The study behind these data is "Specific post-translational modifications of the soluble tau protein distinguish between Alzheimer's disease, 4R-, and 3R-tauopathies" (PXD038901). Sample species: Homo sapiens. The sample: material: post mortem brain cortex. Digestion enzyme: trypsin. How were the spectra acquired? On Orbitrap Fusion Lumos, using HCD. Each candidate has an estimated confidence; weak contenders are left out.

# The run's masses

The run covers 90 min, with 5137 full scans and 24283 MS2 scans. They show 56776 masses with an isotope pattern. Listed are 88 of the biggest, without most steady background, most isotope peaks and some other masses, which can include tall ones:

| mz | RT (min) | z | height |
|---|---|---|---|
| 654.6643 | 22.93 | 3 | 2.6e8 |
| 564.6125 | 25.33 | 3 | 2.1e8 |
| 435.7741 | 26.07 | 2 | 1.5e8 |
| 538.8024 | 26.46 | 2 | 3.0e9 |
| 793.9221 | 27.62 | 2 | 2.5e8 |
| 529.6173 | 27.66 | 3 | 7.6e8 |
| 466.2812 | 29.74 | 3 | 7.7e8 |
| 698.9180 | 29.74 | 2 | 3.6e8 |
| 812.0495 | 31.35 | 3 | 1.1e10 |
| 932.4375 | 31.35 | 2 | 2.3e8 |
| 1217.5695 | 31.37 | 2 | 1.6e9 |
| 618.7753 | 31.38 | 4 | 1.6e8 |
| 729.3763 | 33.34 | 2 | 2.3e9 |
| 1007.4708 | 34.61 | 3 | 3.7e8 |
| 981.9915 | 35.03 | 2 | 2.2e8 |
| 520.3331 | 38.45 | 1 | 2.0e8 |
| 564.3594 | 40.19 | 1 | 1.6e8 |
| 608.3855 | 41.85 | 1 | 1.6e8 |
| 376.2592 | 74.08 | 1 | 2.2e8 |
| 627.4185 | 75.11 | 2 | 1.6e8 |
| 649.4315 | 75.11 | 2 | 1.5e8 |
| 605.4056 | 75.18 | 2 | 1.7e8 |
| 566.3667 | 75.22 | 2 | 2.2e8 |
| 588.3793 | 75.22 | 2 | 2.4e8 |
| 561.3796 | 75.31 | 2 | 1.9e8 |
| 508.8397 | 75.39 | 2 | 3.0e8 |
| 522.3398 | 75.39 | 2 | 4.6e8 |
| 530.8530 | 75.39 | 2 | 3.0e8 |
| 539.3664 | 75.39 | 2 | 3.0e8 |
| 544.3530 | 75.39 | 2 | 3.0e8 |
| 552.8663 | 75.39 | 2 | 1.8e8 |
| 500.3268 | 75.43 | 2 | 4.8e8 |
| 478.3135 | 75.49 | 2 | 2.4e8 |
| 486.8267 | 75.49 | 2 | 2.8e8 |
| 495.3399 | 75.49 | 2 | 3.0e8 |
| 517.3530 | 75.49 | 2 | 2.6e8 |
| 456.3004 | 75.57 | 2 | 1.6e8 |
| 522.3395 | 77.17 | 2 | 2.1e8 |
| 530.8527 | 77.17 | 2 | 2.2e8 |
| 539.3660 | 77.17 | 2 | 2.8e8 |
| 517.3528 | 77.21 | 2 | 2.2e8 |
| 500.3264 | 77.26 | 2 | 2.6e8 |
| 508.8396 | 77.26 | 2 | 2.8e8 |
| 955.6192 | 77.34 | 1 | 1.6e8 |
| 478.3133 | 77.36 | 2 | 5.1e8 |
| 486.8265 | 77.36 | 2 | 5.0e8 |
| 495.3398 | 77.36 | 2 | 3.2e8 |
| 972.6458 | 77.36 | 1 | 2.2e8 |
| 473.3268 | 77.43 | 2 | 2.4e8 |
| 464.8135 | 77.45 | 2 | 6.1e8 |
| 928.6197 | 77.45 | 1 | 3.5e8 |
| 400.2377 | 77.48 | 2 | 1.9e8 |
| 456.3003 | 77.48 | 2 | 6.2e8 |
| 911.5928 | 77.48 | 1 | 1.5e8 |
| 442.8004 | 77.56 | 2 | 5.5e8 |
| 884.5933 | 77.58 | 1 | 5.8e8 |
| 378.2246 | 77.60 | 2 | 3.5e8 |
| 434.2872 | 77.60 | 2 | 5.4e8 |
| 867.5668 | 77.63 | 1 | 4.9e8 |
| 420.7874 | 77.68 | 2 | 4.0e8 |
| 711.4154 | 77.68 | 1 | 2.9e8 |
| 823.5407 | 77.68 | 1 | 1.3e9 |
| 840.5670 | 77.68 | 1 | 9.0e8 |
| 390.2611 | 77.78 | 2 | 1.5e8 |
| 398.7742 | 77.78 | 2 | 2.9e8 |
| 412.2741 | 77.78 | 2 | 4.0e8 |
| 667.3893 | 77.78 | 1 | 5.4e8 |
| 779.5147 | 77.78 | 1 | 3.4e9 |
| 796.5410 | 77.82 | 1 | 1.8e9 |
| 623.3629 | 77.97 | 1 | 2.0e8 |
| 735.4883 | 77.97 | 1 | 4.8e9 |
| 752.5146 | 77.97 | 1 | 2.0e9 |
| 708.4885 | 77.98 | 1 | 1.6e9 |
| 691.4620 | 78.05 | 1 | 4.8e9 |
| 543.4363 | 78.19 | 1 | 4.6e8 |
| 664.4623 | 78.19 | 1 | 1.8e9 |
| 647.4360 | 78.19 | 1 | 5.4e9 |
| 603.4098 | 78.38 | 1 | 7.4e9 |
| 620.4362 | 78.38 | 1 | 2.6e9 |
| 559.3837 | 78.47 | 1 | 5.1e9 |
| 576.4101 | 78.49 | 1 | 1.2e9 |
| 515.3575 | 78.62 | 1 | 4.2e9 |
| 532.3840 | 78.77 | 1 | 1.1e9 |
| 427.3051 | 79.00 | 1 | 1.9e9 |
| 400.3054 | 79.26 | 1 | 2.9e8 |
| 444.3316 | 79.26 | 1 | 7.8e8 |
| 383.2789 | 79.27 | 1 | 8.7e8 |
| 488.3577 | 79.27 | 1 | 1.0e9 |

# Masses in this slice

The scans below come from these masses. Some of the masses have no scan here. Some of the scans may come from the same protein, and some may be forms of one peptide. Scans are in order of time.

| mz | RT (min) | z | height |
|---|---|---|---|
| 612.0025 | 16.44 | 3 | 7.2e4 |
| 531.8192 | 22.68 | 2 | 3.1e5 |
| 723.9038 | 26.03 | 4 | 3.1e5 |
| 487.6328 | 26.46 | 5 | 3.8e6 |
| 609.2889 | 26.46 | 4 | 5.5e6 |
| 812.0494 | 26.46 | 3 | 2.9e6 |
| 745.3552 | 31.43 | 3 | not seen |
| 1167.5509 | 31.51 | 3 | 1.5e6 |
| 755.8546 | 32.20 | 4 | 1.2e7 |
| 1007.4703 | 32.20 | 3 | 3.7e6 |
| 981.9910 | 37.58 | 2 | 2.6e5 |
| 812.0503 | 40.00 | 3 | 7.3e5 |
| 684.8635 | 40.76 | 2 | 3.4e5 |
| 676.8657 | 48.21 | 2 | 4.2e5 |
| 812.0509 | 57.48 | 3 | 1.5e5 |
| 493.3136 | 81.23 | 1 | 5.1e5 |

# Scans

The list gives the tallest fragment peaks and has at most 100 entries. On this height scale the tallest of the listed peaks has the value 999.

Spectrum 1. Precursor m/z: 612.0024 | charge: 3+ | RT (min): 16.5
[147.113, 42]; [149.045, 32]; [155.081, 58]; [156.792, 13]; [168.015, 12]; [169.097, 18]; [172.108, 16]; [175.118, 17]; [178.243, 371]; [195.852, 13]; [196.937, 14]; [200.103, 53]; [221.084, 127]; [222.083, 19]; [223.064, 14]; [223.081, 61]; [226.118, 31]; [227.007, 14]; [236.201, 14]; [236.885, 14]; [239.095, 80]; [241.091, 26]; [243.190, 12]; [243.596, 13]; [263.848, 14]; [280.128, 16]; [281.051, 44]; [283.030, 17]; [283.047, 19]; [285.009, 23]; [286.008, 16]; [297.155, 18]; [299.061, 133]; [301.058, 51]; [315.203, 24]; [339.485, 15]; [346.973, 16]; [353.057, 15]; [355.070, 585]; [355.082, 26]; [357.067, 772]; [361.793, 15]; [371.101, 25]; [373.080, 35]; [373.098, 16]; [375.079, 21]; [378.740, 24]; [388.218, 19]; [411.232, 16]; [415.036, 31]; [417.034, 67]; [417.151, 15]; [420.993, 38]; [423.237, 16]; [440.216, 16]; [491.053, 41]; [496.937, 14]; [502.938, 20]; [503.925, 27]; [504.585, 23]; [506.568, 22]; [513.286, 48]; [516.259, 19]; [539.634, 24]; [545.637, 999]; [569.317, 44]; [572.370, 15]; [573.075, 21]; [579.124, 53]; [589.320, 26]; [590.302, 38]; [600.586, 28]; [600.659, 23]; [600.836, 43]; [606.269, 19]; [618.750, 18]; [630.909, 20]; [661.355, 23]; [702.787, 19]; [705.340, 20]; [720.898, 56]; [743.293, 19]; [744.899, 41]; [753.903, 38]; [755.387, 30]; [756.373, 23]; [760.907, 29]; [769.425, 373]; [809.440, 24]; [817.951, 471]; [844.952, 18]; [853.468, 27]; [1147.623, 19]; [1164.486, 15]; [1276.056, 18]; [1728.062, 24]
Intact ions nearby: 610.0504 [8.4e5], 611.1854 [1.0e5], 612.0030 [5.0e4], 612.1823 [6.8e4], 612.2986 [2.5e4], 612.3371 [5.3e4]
First choice: GAAPPGQKGQAN(deam)ATRIPAK (tentative, 40%); else GAAPPGQ(deam)KGQANATRIPAK (speculative, 20%); else GAAPPGQKGQ(deam)ANATRIPAK (speculative, 20%)
The peaks do not settle the modification site.
Fragments explained for the leading candidate: 147.11 is y1 | 172.11 is a3 | 200.10 is b3 | 297.16 is b4 | 315.20 is y3 | 378.74 is y7^2 | 545.64 is y16^3 | 569.32 is y17^3 | 720.90 is y14^2 | 760.91 is y15-17^2 | 769.43 is y15^2 | 809.44 is y16-17^2 | 817.95 is y16^2 | 844.95 is y17-17^2 | 853.47 is y17^2

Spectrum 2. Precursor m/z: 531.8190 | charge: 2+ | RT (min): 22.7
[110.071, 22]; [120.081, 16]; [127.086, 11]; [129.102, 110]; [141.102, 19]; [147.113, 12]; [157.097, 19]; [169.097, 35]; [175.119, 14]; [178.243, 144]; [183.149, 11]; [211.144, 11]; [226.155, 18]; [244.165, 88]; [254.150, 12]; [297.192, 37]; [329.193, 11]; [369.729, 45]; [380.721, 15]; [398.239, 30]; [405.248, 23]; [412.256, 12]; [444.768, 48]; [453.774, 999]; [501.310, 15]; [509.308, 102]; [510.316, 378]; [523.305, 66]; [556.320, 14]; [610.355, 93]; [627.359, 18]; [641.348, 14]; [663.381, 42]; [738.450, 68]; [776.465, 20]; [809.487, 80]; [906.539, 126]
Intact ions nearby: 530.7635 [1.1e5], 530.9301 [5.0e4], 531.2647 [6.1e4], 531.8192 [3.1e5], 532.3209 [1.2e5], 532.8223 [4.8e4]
First choice: (carb)-IPAKTPPAPK (good, 90%)
Peaks accounted for: 129.10 is a1 | 141.10 is int PA-28 | 147.11 is y1 | 157.10 is b1 | 169.10 is int PA | 226.16 is a2 | 244.17 is y2 | 254.15 is b2 | 297.19 is a3 | 369.73 is y7^2 | 398.24 is int PAKT | 405.25 is y8^2 | 412.26 is y4 | 444.77 is y9-18^2 | 453.77 is y9^2 | 509.31 is y5 | 523.31 is precursor-17^2 | 610.36 is y6 | 738.45 is y7 | 809.49 is y8 | 906.54 is y9

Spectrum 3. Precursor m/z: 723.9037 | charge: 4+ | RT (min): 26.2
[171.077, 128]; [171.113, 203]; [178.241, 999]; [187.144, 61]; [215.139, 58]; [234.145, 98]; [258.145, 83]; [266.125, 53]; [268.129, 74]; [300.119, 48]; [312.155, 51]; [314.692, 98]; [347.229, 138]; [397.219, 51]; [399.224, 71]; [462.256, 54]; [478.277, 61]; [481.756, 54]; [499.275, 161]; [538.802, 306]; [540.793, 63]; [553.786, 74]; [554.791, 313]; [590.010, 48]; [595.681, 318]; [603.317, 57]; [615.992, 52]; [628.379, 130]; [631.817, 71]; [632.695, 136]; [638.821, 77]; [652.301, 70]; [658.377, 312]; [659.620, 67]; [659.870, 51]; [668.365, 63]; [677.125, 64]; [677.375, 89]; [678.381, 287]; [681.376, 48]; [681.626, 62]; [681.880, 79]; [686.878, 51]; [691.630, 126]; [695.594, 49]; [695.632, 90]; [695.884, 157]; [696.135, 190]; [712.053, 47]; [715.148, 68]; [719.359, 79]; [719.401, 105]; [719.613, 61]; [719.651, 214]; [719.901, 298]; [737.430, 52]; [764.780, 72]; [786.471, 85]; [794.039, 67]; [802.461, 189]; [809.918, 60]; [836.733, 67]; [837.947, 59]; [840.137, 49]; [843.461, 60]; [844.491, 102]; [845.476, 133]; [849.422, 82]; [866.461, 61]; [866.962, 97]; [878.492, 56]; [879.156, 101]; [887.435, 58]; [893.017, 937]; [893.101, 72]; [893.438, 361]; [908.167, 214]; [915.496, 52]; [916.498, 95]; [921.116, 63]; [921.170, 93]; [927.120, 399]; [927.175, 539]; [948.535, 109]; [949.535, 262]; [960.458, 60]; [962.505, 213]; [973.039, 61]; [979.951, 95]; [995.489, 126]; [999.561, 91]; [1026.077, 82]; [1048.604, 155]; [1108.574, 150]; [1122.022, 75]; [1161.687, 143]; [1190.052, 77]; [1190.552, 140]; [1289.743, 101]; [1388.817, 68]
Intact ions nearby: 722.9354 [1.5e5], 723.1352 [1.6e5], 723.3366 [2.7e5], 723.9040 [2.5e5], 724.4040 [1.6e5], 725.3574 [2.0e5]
First choice: IGSTENLKHQPGGGKVQIVYKPVDLSK (firm, 99%)
Peaks accounted for: 171.11 is b2 | 234.15 is y2 | 258.15 is b3 | 266.13 is int HQ | 312.16 is int PVD | 347.23 is y3 | 397.22 is int PGGGK | 462.26 is y4 | 481.76 is b9-18^2 | 554.79 is b10^2 | 595.68 is y17^3 | 603.32 is b11^2 | 658.38 is y6 | 659.62 is y24^4 | 659.87 is y24^4 13C | 681.38 is y25^4 | 681.63 is y25^4 13C | 681.88 is y25^4 13C2 | 695.63 is y26^4 | 695.88 is y26^4 13C | 696.14 is y26^4 13C2 | 719.40 is precursor-18^4 | 719.65 is precursor-17^4 | 719.90 is precursor-17^4 13C | 786.47 is y7 | 802.46 is y22^3 | 843.46 is b8 | 844.49 is y16^2 | 845.48 is y23^3 | 866.46 is b17^2 | 866.96 is b17^2 13C | 879.16 is y24^3 | 893.02 is y17^2 | 908.17 is y25^3 | 927.18 is y26^3 | 948.54 is y18-17^2 | 949.54 is y8 | 962.51 is b9-18 | 1048.60 is y9 | 1108.57 is b10 | 1161.69 is y10 | 1289.74 is y11 | 1388.82 is y12

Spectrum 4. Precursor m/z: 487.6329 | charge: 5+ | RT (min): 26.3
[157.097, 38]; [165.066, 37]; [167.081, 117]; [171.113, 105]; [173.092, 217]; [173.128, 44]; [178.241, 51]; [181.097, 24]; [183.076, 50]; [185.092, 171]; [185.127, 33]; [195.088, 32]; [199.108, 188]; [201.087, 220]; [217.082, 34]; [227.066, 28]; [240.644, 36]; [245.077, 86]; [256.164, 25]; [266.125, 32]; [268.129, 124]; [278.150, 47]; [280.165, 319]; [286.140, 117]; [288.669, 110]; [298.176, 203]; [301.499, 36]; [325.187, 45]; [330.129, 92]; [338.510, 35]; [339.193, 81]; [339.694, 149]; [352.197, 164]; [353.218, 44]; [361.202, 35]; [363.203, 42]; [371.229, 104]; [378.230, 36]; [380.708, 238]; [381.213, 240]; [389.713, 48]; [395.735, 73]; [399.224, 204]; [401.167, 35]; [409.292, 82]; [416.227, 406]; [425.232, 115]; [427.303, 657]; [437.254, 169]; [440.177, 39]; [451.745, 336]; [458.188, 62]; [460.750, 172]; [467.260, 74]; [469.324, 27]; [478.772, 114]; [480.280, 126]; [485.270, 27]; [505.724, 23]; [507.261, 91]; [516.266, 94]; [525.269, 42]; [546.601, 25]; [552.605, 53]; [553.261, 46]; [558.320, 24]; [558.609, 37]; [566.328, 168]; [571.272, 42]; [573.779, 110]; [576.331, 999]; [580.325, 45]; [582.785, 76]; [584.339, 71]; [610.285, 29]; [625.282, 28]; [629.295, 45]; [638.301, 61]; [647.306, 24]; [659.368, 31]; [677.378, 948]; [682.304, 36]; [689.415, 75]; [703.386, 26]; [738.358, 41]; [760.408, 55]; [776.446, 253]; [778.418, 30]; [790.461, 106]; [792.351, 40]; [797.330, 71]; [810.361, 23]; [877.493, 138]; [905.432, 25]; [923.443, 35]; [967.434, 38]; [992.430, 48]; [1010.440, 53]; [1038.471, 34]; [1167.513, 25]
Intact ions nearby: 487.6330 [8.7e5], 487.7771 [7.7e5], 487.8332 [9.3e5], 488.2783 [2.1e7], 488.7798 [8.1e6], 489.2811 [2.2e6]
First choice: AEEAGIGDTPSLEDEAAGHVTQAR(+10) (firm, 99%)
Peaks accounted for: 173.09 is a2 | 183.08 is b2-18 | 185.13 is y1 | 201.09 is b2 | 256.16 is y2 | 266.13 is int AGH | 280.17 is int PSL-18 | 286.14 is int IGD | 298.18 is int PSL | 330.13 is b3 | 352.20 is y6-18^2 | 361.20 is y6^2 | 380.71 is y7-18^2 | 389.71 is y7^2 | 399.22 is int TPSL | 401.17 is b4 | 416.23 is y8-18^2 | 425.23 is y8^2 | 440.18 is b5-18 | 451.75 is y9-18^2 | 458.19 is b5 | 460.75 is y9^2 | 467.26 is y4-18 | 485.27 is y4 | 516.27 is y10-18^2 | 525.27 is y10^2 | 553.26 is b6-18 | 566.33 is y5-18 | 571.27 is b6 | 573.78 is y11-18^2 | 582.79 is y11^2 | 584.34 is y5 | 610.29 is b7-18 | 638.30 is y12-18^2 | 647.31 is y12^2 | 703.39 is y6-18 | 738.36 is y14-18^2 | 760.41 is y7-18 | 778.42 is y7 | 1010.44 is b11-18

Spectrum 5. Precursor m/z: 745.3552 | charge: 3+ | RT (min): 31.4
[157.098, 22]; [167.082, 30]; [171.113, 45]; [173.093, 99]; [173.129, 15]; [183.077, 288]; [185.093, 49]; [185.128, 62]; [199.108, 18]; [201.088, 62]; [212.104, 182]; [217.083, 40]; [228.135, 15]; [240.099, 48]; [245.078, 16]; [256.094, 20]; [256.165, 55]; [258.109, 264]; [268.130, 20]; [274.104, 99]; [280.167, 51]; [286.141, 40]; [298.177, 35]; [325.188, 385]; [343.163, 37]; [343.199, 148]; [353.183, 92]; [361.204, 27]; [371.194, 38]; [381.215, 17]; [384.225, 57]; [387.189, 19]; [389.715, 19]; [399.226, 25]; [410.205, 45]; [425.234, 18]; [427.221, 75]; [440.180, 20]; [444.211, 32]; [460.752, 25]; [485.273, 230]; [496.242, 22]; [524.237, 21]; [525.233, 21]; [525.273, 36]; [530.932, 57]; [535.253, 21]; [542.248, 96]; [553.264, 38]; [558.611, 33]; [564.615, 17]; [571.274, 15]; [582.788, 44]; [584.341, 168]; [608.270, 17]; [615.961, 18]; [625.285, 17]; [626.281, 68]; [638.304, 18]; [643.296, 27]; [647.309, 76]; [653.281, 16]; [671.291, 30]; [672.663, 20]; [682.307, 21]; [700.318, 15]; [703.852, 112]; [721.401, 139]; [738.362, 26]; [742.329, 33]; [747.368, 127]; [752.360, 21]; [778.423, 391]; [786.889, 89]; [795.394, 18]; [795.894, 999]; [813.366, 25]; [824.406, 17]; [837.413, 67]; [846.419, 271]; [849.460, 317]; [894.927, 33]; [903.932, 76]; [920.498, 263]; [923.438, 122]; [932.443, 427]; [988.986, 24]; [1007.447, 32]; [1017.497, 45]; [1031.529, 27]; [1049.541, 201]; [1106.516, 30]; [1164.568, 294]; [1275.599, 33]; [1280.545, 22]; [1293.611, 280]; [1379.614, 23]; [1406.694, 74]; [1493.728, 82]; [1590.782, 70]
Compared with scan 4, this peptide measures about 200.08 Da lighter. Recurring here: that scan's y6^2, y7, y7^2, y8^2, y9^2, y10^2, y11^2 and y12^2. Moved by the same mass: that scan's b4 to 201.09 (b2 here), b5 to 258.11 (b3 here), b6 to 371.19 (b4 here).
First choice: EAGIGDTPSLEDEAAGHVTQAR(+10) (firm, 99%)
Peaks accounted for: 157.10 is int PS-28 | 167.08 is int PS-18 | 171.11 is int GI | 173.09 is a2 | 183.08 is b2-18 | 185.09 is int PS | 185.13 is y1 | 199.11 is int TP | 201.09 is b2 | 217.08 is int DT | 228.14 is int GIG | 240.10 is b3-18 | 245.08 is int ED | 256.09 is int GDT-18 | 256.17 is y2 | 258.11 is b3 | 274.10 is int GDT | 280.17 is int PSL-18 | 286.14 is int IGD | 298.18 is int PSL | 343.16 is int GIGD | 343.20 is a4 | 353.18 is b4-18 | 361.20 is y6^2 | 371.19 is b4 | 384.23 is y3 | 387.19 is int IGDT | 389.72 is y7^2 | 399.23 is int TPSL | 410.21 is b5-18 | 425.23 is y8^2 | 427.22 is int PSLE | 460.75 is y9^2 | 485.27 is y4 | 525.23 is b6-18 | 525.27 is y10^2 | 542.25 is int PSLED | 582.79 is y11^2 | 584.34 is y5 | 626.28 is b7-18 | 638.30 is y12-18^2 | 647.31 is y12^2 | 671.29 is int PSLEDE | 703.85 is y13^2 | 721.40 is y6 | 738.36 is y14-18^2 | 747.37 is y14^2 | 778.42 is y7 | 786.89 is y15-18^2 | 795.89 is y15^2 | 837.41 is y16-18^2 | 846.42 is y16^2 | 849.46 is y8 | 894.93 is y17-18^2 | 903.93 is y17^2 | 920.50 is y9 | 932.44 is y18^2 | 988.99 is y19^2 | 1017.50 is y20^2 | 1031.53 is y10-18 | 1049.54 is y10 | 1164.57 is y11 | 1275.60 is y12-18 | 1293.61 is y12 | 1406.69 is y13 | 1493.73 is y14 | 1590.78 is y15

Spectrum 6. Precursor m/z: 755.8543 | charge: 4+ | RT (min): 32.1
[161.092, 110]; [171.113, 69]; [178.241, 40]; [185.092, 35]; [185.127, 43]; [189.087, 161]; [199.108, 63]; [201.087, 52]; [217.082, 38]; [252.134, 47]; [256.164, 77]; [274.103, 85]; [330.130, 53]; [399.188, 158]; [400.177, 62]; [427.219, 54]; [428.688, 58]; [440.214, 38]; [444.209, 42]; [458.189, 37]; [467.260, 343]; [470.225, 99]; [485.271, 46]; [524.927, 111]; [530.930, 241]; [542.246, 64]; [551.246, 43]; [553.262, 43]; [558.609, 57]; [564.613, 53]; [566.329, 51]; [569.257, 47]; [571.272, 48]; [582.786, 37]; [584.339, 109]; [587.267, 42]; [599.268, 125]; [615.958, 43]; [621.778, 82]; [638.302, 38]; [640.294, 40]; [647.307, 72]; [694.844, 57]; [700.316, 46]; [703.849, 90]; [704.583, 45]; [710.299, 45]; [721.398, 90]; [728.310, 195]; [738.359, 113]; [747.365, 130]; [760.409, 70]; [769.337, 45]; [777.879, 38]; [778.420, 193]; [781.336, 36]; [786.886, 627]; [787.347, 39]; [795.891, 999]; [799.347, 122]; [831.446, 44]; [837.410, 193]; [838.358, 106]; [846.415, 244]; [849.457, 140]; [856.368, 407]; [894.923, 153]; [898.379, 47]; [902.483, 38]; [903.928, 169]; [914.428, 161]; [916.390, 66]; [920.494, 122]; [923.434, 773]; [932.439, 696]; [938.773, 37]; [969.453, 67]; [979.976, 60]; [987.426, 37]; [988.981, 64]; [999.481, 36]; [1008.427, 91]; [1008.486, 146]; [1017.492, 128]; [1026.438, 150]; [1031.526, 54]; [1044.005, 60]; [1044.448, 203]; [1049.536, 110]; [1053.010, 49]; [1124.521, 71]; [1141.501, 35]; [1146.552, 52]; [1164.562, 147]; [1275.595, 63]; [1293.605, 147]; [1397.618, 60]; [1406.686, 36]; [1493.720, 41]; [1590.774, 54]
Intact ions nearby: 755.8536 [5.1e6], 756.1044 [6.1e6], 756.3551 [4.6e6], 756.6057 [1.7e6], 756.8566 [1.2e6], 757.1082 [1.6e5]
Compared with scan 4, the neutral mass is about 586.26 Da heavier. The peaks in common include scan 4's y1, y2, y4, y5, y7, y11^2 and y12^2. Shifted by that mass: that scan's b2 to 787.35 (b8 here), b3 to 916.39 (b9 here), b4 to 987.43 (b10 here), b5 to 1044.45 (b11 here).
First choice: STPTAEAEEAGIGDTPSLEDEAAGHVTQAR(+10) (firm, 99%)
Peaks accounted for: 161.09 is a2 | 171.11 is int GI | 185.09 is int PS | 185.13 is y1 | 189.09 is b2 | 199.11 is int TP | 201.09 is int AE | 217.08 is int DT | 256.16 is y2 | 274.10 is int GDT | 330.13 is int EAE | 399.19 is int PTAE | 427.22 is int PSLE | 440.21 is b5-18 | 467.26 is y4-18 | 470.23 is int PTAEA | 485.27 is y4 | 530.93 is y15^3 | 542.25 is int PSLED | 564.61 is y16^3 | 566.33 is y5-18 | 569.26 is b6-18 | 582.79 is y11^2 | 584.34 is y5 | 587.27 is b6 | 599.27 is int PTAEAE | 638.30 is y12-18^2 | 640.29 is b7-18 | 647.31 is y12^2 | 694.84 is y13-18^2 | 703.85 is y13^2 | 721.40 is y6 | 738.36 is y14-18^2 | 747.37 is y14^2 | 760.41 is y7-18 | 769.34 is b8-18 | 778.42 is y7 | 786.89 is y15-18^2 | 787.35 is b8 | 795.89 is y15^2 | 831.45 is y8-18 | 837.41 is y16-18^2 | 846.42 is y16^2 | 849.46 is y8 | 894.92 is y17-18^2 | 898.38 is b9-18 | 902.48 is y9-18 | 903.93 is y17^2 | 916.39 is b9 | 920.49 is y9 | 923.43 is y18-18^2 | 932.44 is y18^2 | 979.98 is y19-18^2 | 987.43 is b10 | 988.98 is y19^2 | 1008.49 is y20-18^2 | 1017.49 is y20^2 | 1026.44 is b11-18 | 1031.53 is y10-18 | 1044.01 is y21-18^2 | 1044.45 is b11 | 1049.54 is y10 | 1053.01 is y21^2 | 1146.55 is y11-18 | 1164.56 is y11 | 1275.60 is y12-18 | 1293.61 is y12 | 1406.69 is y13 | 1493.72 is y14 | 1590.77 is y15

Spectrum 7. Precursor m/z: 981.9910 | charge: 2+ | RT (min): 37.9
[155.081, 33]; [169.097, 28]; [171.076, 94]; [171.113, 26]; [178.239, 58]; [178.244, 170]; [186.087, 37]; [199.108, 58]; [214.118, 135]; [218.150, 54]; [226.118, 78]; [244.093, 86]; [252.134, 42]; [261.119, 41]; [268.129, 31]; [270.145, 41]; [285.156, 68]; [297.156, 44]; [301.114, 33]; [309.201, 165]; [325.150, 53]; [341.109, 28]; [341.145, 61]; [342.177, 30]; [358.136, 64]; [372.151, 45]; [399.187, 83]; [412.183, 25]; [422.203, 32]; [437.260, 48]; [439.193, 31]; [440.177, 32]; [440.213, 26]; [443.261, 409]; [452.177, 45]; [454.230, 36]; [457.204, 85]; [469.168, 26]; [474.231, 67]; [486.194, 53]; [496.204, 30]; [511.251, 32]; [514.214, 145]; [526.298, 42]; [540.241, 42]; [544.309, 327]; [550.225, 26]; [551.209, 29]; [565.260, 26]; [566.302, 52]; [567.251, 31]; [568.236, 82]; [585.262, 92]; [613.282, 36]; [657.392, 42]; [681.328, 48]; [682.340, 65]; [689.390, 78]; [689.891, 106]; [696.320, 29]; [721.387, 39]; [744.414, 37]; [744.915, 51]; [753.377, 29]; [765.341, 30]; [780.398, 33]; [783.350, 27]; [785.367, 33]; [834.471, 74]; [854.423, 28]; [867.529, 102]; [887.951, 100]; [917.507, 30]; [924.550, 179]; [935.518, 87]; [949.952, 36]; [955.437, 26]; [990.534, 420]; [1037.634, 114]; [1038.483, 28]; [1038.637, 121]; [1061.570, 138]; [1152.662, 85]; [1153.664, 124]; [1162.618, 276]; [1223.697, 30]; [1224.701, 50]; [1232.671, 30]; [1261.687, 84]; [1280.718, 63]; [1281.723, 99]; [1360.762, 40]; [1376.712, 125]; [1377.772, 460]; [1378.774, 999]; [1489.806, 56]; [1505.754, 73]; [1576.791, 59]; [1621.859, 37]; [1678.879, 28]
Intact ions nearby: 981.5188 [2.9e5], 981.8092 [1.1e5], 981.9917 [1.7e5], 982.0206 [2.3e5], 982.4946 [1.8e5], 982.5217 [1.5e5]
First choice: STPTAEDVTAPLVDEGAPGK(+8) (firm, 99%)
Peaks accounted for: 171.08 is b2-18 | 226.12 is int GAP | 252.13 is int PTA-18 | 268.13 is b3-18 | 270.15 is int PTA | 309.20 is y3 | 399.19 is int PTAE | 437.26 is y5 | 440.21 is b5-18 | 514.21 is int PTAED | 566.30 is y6 | 613.28 is int PTAEDV | 681.33 is y7 | 753.38 is y15^2 | 780.40 is y8 | 783.35 is b8-18 | 887.95 is y18^2 | 955.44 is b10-18 | 990.53 is y10 | 1061.57 is y11 | 1162.62 is y12 | 1261.69 is y13 | 1376.71 is y14 | 1505.75 is y15 | 1576.79 is y16

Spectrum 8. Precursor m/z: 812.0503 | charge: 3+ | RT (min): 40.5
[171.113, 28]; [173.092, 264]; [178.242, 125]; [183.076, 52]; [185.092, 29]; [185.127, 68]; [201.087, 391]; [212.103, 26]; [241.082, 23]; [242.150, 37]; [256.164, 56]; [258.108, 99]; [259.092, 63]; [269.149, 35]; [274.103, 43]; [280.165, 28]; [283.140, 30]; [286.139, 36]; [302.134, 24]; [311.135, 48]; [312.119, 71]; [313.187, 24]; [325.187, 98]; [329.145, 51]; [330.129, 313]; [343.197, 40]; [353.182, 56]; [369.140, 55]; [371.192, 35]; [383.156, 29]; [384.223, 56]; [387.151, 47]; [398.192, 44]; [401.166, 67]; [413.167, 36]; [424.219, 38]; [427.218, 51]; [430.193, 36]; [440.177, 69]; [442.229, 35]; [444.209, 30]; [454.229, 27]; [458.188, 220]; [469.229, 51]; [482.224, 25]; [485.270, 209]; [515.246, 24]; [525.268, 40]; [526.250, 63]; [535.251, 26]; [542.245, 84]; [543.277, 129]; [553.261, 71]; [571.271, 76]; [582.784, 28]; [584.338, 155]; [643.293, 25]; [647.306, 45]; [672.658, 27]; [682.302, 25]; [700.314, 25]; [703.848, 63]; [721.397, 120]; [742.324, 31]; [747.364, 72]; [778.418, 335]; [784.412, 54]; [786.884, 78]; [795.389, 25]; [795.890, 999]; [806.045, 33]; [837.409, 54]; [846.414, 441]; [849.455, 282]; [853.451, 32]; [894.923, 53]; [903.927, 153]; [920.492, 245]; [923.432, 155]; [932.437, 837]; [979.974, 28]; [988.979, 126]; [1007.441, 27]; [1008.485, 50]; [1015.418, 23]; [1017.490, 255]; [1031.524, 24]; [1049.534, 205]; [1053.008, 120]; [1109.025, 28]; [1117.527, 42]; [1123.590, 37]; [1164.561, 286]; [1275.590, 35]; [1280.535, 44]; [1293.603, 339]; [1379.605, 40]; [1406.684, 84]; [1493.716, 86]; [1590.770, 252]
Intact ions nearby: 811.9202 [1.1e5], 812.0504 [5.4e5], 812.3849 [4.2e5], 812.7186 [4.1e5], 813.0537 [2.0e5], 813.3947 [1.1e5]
The same neutral mass as scan 4, at another charge, but 14 min later. Recurring here: scan 4's y1, y2, y4, y5, y7, y10^2, y11^2 and y12^2.
First choice: AEEAGIGDTPSLEDEAAGHVTQAR(+10) (firm, 99%)
Peaks accounted for: 171.11 is int GI | 173.09 is a2 | 183.08 is b2-18 | 185.09 is int PS | 185.13 is y1 | 201.09 is b2 | 241.08 is int EE-18 | 242.15 is int AGI | 256.16 is y2 | 258.11 is int EAG | 259.09 is int EE | 274.10 is int GDT | 286.14 is int IGD | 302.13 is a3 | 312.12 is b3-18 | 329.15 is int EAAG | 330.13 is b3 | 371.19 is int EAGI | 383.16 is b4-18 | 384.22 is y3 | 387.15 is int EEAG | 401.17 is b4 | 427.22 is int PSLE | 430.19 is a5 | 440.18 is b5-18 | 458.19 is b5 | 485.27 is y4 | 525.27 is y10^2 | 542.25 is int PSLED | 543.28 is a6 | 553.26 is b6-18 | 571.27 is b6 | 582.78 is y11^2 | 584.34 is y5 | 647.31 is y12^2 | 703.85 is y13^2 | 721.40 is y6 | 747.36 is y14^2 | 778.42 is y7 | 786.88 is y15-18^2 | 795.89 is y15^2 | 806.05 is precursor-18^3 | 837.41 is y16-18^2 | 846.41 is y16^2 | 849.46 is y8 | 894.92 is y17-18^2 | 903.93 is y17^2 | 920.49 is y9 | 923.43 is y18-18^2 | 932.44 is y18^2 | 979.97 is y19-18^2 | 988.98 is y19^2 | 1008.49 is y20-18^2 | 1017.49 is y20^2 | 1031.52 is y10-18 | 1049.53 is y10 | 1053.01 is y21^2 | 1109.03 is y22-17^2 | 1117.53 is y22^2 | 1164.56 is y11 | 1275.59 is y12-18 | 1293.60 is y12 | 1406.68 is y13 | 1493.72 is y14 | 1590.77 is y15

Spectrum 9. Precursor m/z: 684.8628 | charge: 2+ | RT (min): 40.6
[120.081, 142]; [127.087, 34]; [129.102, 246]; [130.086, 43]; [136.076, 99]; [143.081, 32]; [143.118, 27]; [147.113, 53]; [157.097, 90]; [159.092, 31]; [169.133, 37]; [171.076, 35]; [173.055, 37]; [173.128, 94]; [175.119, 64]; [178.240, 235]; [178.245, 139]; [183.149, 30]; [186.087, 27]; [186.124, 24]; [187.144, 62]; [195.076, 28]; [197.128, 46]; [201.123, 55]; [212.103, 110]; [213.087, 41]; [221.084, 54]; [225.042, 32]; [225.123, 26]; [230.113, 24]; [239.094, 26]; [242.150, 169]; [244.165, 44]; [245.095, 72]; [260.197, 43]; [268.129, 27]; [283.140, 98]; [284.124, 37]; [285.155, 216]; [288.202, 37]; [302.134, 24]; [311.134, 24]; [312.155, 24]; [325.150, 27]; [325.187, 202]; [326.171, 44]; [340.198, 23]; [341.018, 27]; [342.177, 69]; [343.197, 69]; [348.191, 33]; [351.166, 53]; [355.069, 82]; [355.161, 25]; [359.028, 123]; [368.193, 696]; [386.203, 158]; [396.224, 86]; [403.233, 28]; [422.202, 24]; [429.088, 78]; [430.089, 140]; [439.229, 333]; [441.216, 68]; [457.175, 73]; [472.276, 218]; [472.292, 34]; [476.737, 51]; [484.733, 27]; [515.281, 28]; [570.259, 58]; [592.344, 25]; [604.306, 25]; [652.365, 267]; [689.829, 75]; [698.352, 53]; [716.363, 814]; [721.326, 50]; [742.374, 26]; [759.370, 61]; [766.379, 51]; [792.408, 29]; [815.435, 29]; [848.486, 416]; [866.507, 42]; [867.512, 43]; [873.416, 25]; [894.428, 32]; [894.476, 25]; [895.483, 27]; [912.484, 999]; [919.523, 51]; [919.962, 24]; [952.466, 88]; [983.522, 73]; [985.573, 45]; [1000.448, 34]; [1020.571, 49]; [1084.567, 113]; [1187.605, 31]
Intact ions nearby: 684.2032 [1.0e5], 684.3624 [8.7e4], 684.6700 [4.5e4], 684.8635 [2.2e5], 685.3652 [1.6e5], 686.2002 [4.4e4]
First choice: (carb)-LQTAPVPM(ox)PDLK (tentative, 60%); else (carb)-LQTAPVP(ox)MPDLK (speculative, 30%)
The peaks do not settle the modification site.
Fragments explained for the leading candidate: 129.10 is a1 | 130.09 is y1-17 | 147.11 is y1 | 157.10 is b1 | 169.13 is int PV-28 | 197.13 is int PV | 212.10 is int QT-18 | 213.09 is int PD | 230.11 is int QT | 245.10 is int PM(ox) | 260.20 is y2 | 268.13 is b2-17 | 285.16 is b2 | 326.17 is int PDL | 368.19 is b3-18 | 386.20 is b3 | 439.23 is b4-18 | 441.22 is int PVPM(ox) | 457.18 is int PM(ox)PD | 472.28 is y4 | 570.26 is int PM(ox)PDL | 652.37 is y6-64 | 698.35 is y6-18 | 716.36 is y6 | 815.44 is y7 | 848.49 is y8-64 | 894.48 is y8-18 | 895.48 is y8-18 13C | 912.48 is y8 | 919.52 is y9-64 | 983.52 is y9 | 1020.57 is y10-64 | 1084.57 is y10

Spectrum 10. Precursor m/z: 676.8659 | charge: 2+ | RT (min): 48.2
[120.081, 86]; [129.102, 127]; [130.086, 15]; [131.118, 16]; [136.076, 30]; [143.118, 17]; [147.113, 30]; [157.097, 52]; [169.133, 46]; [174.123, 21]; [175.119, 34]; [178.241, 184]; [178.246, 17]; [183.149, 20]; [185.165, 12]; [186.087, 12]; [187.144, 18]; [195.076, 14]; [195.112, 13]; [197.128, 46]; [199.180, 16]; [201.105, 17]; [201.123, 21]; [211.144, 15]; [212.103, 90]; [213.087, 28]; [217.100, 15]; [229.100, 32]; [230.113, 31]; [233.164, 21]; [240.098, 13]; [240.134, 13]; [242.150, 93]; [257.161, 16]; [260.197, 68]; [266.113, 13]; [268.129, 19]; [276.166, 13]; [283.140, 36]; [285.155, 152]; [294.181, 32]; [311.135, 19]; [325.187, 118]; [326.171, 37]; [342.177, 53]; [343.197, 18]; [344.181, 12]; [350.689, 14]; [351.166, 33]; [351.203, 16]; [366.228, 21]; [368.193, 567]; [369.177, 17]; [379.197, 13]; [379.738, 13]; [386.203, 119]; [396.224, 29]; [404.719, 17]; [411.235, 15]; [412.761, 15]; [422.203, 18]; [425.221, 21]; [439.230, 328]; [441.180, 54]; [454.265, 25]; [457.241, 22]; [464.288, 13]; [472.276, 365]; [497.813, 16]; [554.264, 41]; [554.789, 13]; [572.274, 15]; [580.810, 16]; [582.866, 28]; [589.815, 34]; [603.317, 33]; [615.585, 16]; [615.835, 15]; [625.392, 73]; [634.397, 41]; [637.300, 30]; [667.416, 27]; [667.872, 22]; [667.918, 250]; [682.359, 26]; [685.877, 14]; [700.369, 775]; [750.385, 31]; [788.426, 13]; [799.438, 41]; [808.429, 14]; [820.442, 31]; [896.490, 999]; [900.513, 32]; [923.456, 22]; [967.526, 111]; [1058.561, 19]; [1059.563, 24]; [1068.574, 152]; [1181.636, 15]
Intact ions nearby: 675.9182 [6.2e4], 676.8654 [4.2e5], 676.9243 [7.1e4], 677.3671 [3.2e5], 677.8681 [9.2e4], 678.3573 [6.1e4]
First choice: (carb)-LQTAPVPMPDLK (good, 90%)
Peaks accounted for: 129.10 is a1 | 130.09 is y1-17 | 147.11 is y1 | 157.10 is b1 | 169.13 is int PV-28 | 197.13 is int PV | 201.11 is int PM-28 | 212.10 is int QT-18 | 213.09 is int PD | 229.10 is int PM | 230.11 is int QT | 257.16 is a2 | 260.20 is y2 | 268.13 is b2-17 | 285.16 is b2 | 294.18 is int PVP | 326.17 is int PDL | 342.18 is y6-17^2 | 350.69 is y6^2 | 368.19 is b3-18 | 369.18 is b3-17 | 386.20 is b3 | 425.22 is int PVPM | 439.23 is b4-18 | 441.18 is int PMPD | 454.27 is y4-18 | 457.24 is b4 | 472.28 is y4 | 554.26 is int PMPDL | 589.82 is y11-18^2 | 603.32 is y5 | 637.30 is int PVPMPD | 682.36 is y6-18 | 700.37 is y6 | 799.44 is y7 | 896.49 is y8 | 967.53 is y9 | 1068.57 is y10

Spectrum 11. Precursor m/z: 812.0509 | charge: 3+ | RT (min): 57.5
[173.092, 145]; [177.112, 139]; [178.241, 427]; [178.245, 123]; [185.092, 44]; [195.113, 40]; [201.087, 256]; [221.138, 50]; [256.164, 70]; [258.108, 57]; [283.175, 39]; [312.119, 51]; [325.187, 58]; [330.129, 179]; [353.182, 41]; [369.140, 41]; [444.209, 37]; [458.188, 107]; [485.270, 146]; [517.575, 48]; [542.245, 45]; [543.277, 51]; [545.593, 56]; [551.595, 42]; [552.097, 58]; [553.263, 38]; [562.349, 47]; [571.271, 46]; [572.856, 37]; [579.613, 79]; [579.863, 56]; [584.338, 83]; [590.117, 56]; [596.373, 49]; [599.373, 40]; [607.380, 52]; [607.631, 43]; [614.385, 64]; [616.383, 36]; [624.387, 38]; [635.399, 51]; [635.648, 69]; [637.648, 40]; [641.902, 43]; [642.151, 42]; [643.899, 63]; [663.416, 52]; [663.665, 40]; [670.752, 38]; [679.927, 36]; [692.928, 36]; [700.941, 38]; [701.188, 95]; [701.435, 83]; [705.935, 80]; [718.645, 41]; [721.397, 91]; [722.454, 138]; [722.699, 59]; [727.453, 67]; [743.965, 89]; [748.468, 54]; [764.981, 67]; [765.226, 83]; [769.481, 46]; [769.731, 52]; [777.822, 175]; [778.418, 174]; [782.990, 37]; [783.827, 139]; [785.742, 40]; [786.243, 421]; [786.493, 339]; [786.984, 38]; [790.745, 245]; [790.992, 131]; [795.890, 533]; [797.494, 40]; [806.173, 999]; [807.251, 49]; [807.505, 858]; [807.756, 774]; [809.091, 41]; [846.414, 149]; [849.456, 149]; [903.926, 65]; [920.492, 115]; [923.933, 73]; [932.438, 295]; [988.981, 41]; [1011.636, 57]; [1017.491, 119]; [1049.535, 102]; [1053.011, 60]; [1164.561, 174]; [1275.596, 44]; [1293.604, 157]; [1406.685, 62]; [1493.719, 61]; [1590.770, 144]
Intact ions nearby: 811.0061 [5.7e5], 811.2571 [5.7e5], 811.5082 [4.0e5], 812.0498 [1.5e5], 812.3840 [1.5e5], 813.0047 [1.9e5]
Same precursor as scan 8, but 17 min later. The peaks in common include that scan's y15, y15^2, y16^2, y17^2, y18^2, y19^2, y20^2 and y21^2.
First choice: AEEAGIGDTPSLEDEAAGHVTQAR(+10) (firm, 99%)
Peaks accounted for: 173.09 is a2 | 201.09 is b2 | 256.16 is y2 | 258.11 is int EAG | 312.12 is b3-18 | 330.13 is b3 | 458.19 is b5 | 485.27 is y4 | 542.25 is int PSLED | 543.28 is a6 | 553.26 is b6-18 | 571.27 is b6 | 584.34 is y5 | 721.40 is y6 | 778.42 is y7 | 795.89 is y15^2 | 846.41 is y16^2 | 849.46 is y8 | 903.93 is y17^2 | 920.49 is y9 | 923.93 is y18-17^2 | 932.44 is y18^2 | 988.98 is y19^2 | 1017.49 is y20^2 | 1049.54 is y10 | 1053.01 is y21^2 | 1164.56 is y11 | 1275.60 is y12-18 | 1293.60 is y12 | 1406.69 is y13 | 1493.72 is y14 | 1590.77 is y15

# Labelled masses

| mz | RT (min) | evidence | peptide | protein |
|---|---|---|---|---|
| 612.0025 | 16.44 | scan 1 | GAAPPGQKGQAN(deam)ATRIPAK (only a guess) | MAPT, if the peptide is right |
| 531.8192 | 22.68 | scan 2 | (carb)-IPAKTPPAPK | MAPT |
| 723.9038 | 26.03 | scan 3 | IGSTENLKHQPGGGKVQIVYKPVDLSK | a variant or close relative of MAPT |
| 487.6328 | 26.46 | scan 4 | AEEAGIGDTPSLEDEAAGHVTQAR(+10) | a variant or close relative of MAPT |
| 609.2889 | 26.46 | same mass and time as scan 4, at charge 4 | AEEAGIGDTPSLEDEAAGHVTQAR(+10) | a variant or close relative of MAPT |
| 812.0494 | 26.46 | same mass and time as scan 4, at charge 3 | AEEAGIGDTPSLEDEAAGHVTQAR(+10) | a variant or close relative of MAPT |
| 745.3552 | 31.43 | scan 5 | EAGIGDTPSLEDEAAGHVTQAR(+10) | a variant or close relative of MAPT |
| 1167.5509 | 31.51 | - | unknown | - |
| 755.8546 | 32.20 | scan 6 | STPTAEAEEAGIGDTPSLEDEAAGHVTQAR(+10) | a variant or close relative of MAPT |
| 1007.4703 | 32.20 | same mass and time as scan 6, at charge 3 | STPTAEAEEAGIGDTPSLEDEAAGHVTQAR(+10) | a variant or close relative of MAPT |
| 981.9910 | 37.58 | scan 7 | STPTAEDVTAPLVDEGAPGK(+8) | MAPT |
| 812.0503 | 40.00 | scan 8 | AEEAGIGDTPSLEDEAAGHVTQAR(+10) | a variant or close relative of MAPT |
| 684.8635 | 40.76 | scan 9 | (carb)-LQTAPVPM(ox)PDLK (site uncertain) | MAPT |
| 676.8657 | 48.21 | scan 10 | (carb)-LQTAPVPMPDLK | MAPT |
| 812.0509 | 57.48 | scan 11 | AEEAGIGDTPSLEDEAAGHVTQAR(+10) | a variant or close relative of MAPT |
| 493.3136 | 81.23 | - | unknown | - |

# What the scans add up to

- Scans 2, 3, 4, 5, 6, 7, 8, 9, 10 and 11: 7 peptides of Microtubule-associated protein tau (MAPT, P10636) or of its close relatives. Scan 1 may belong here too.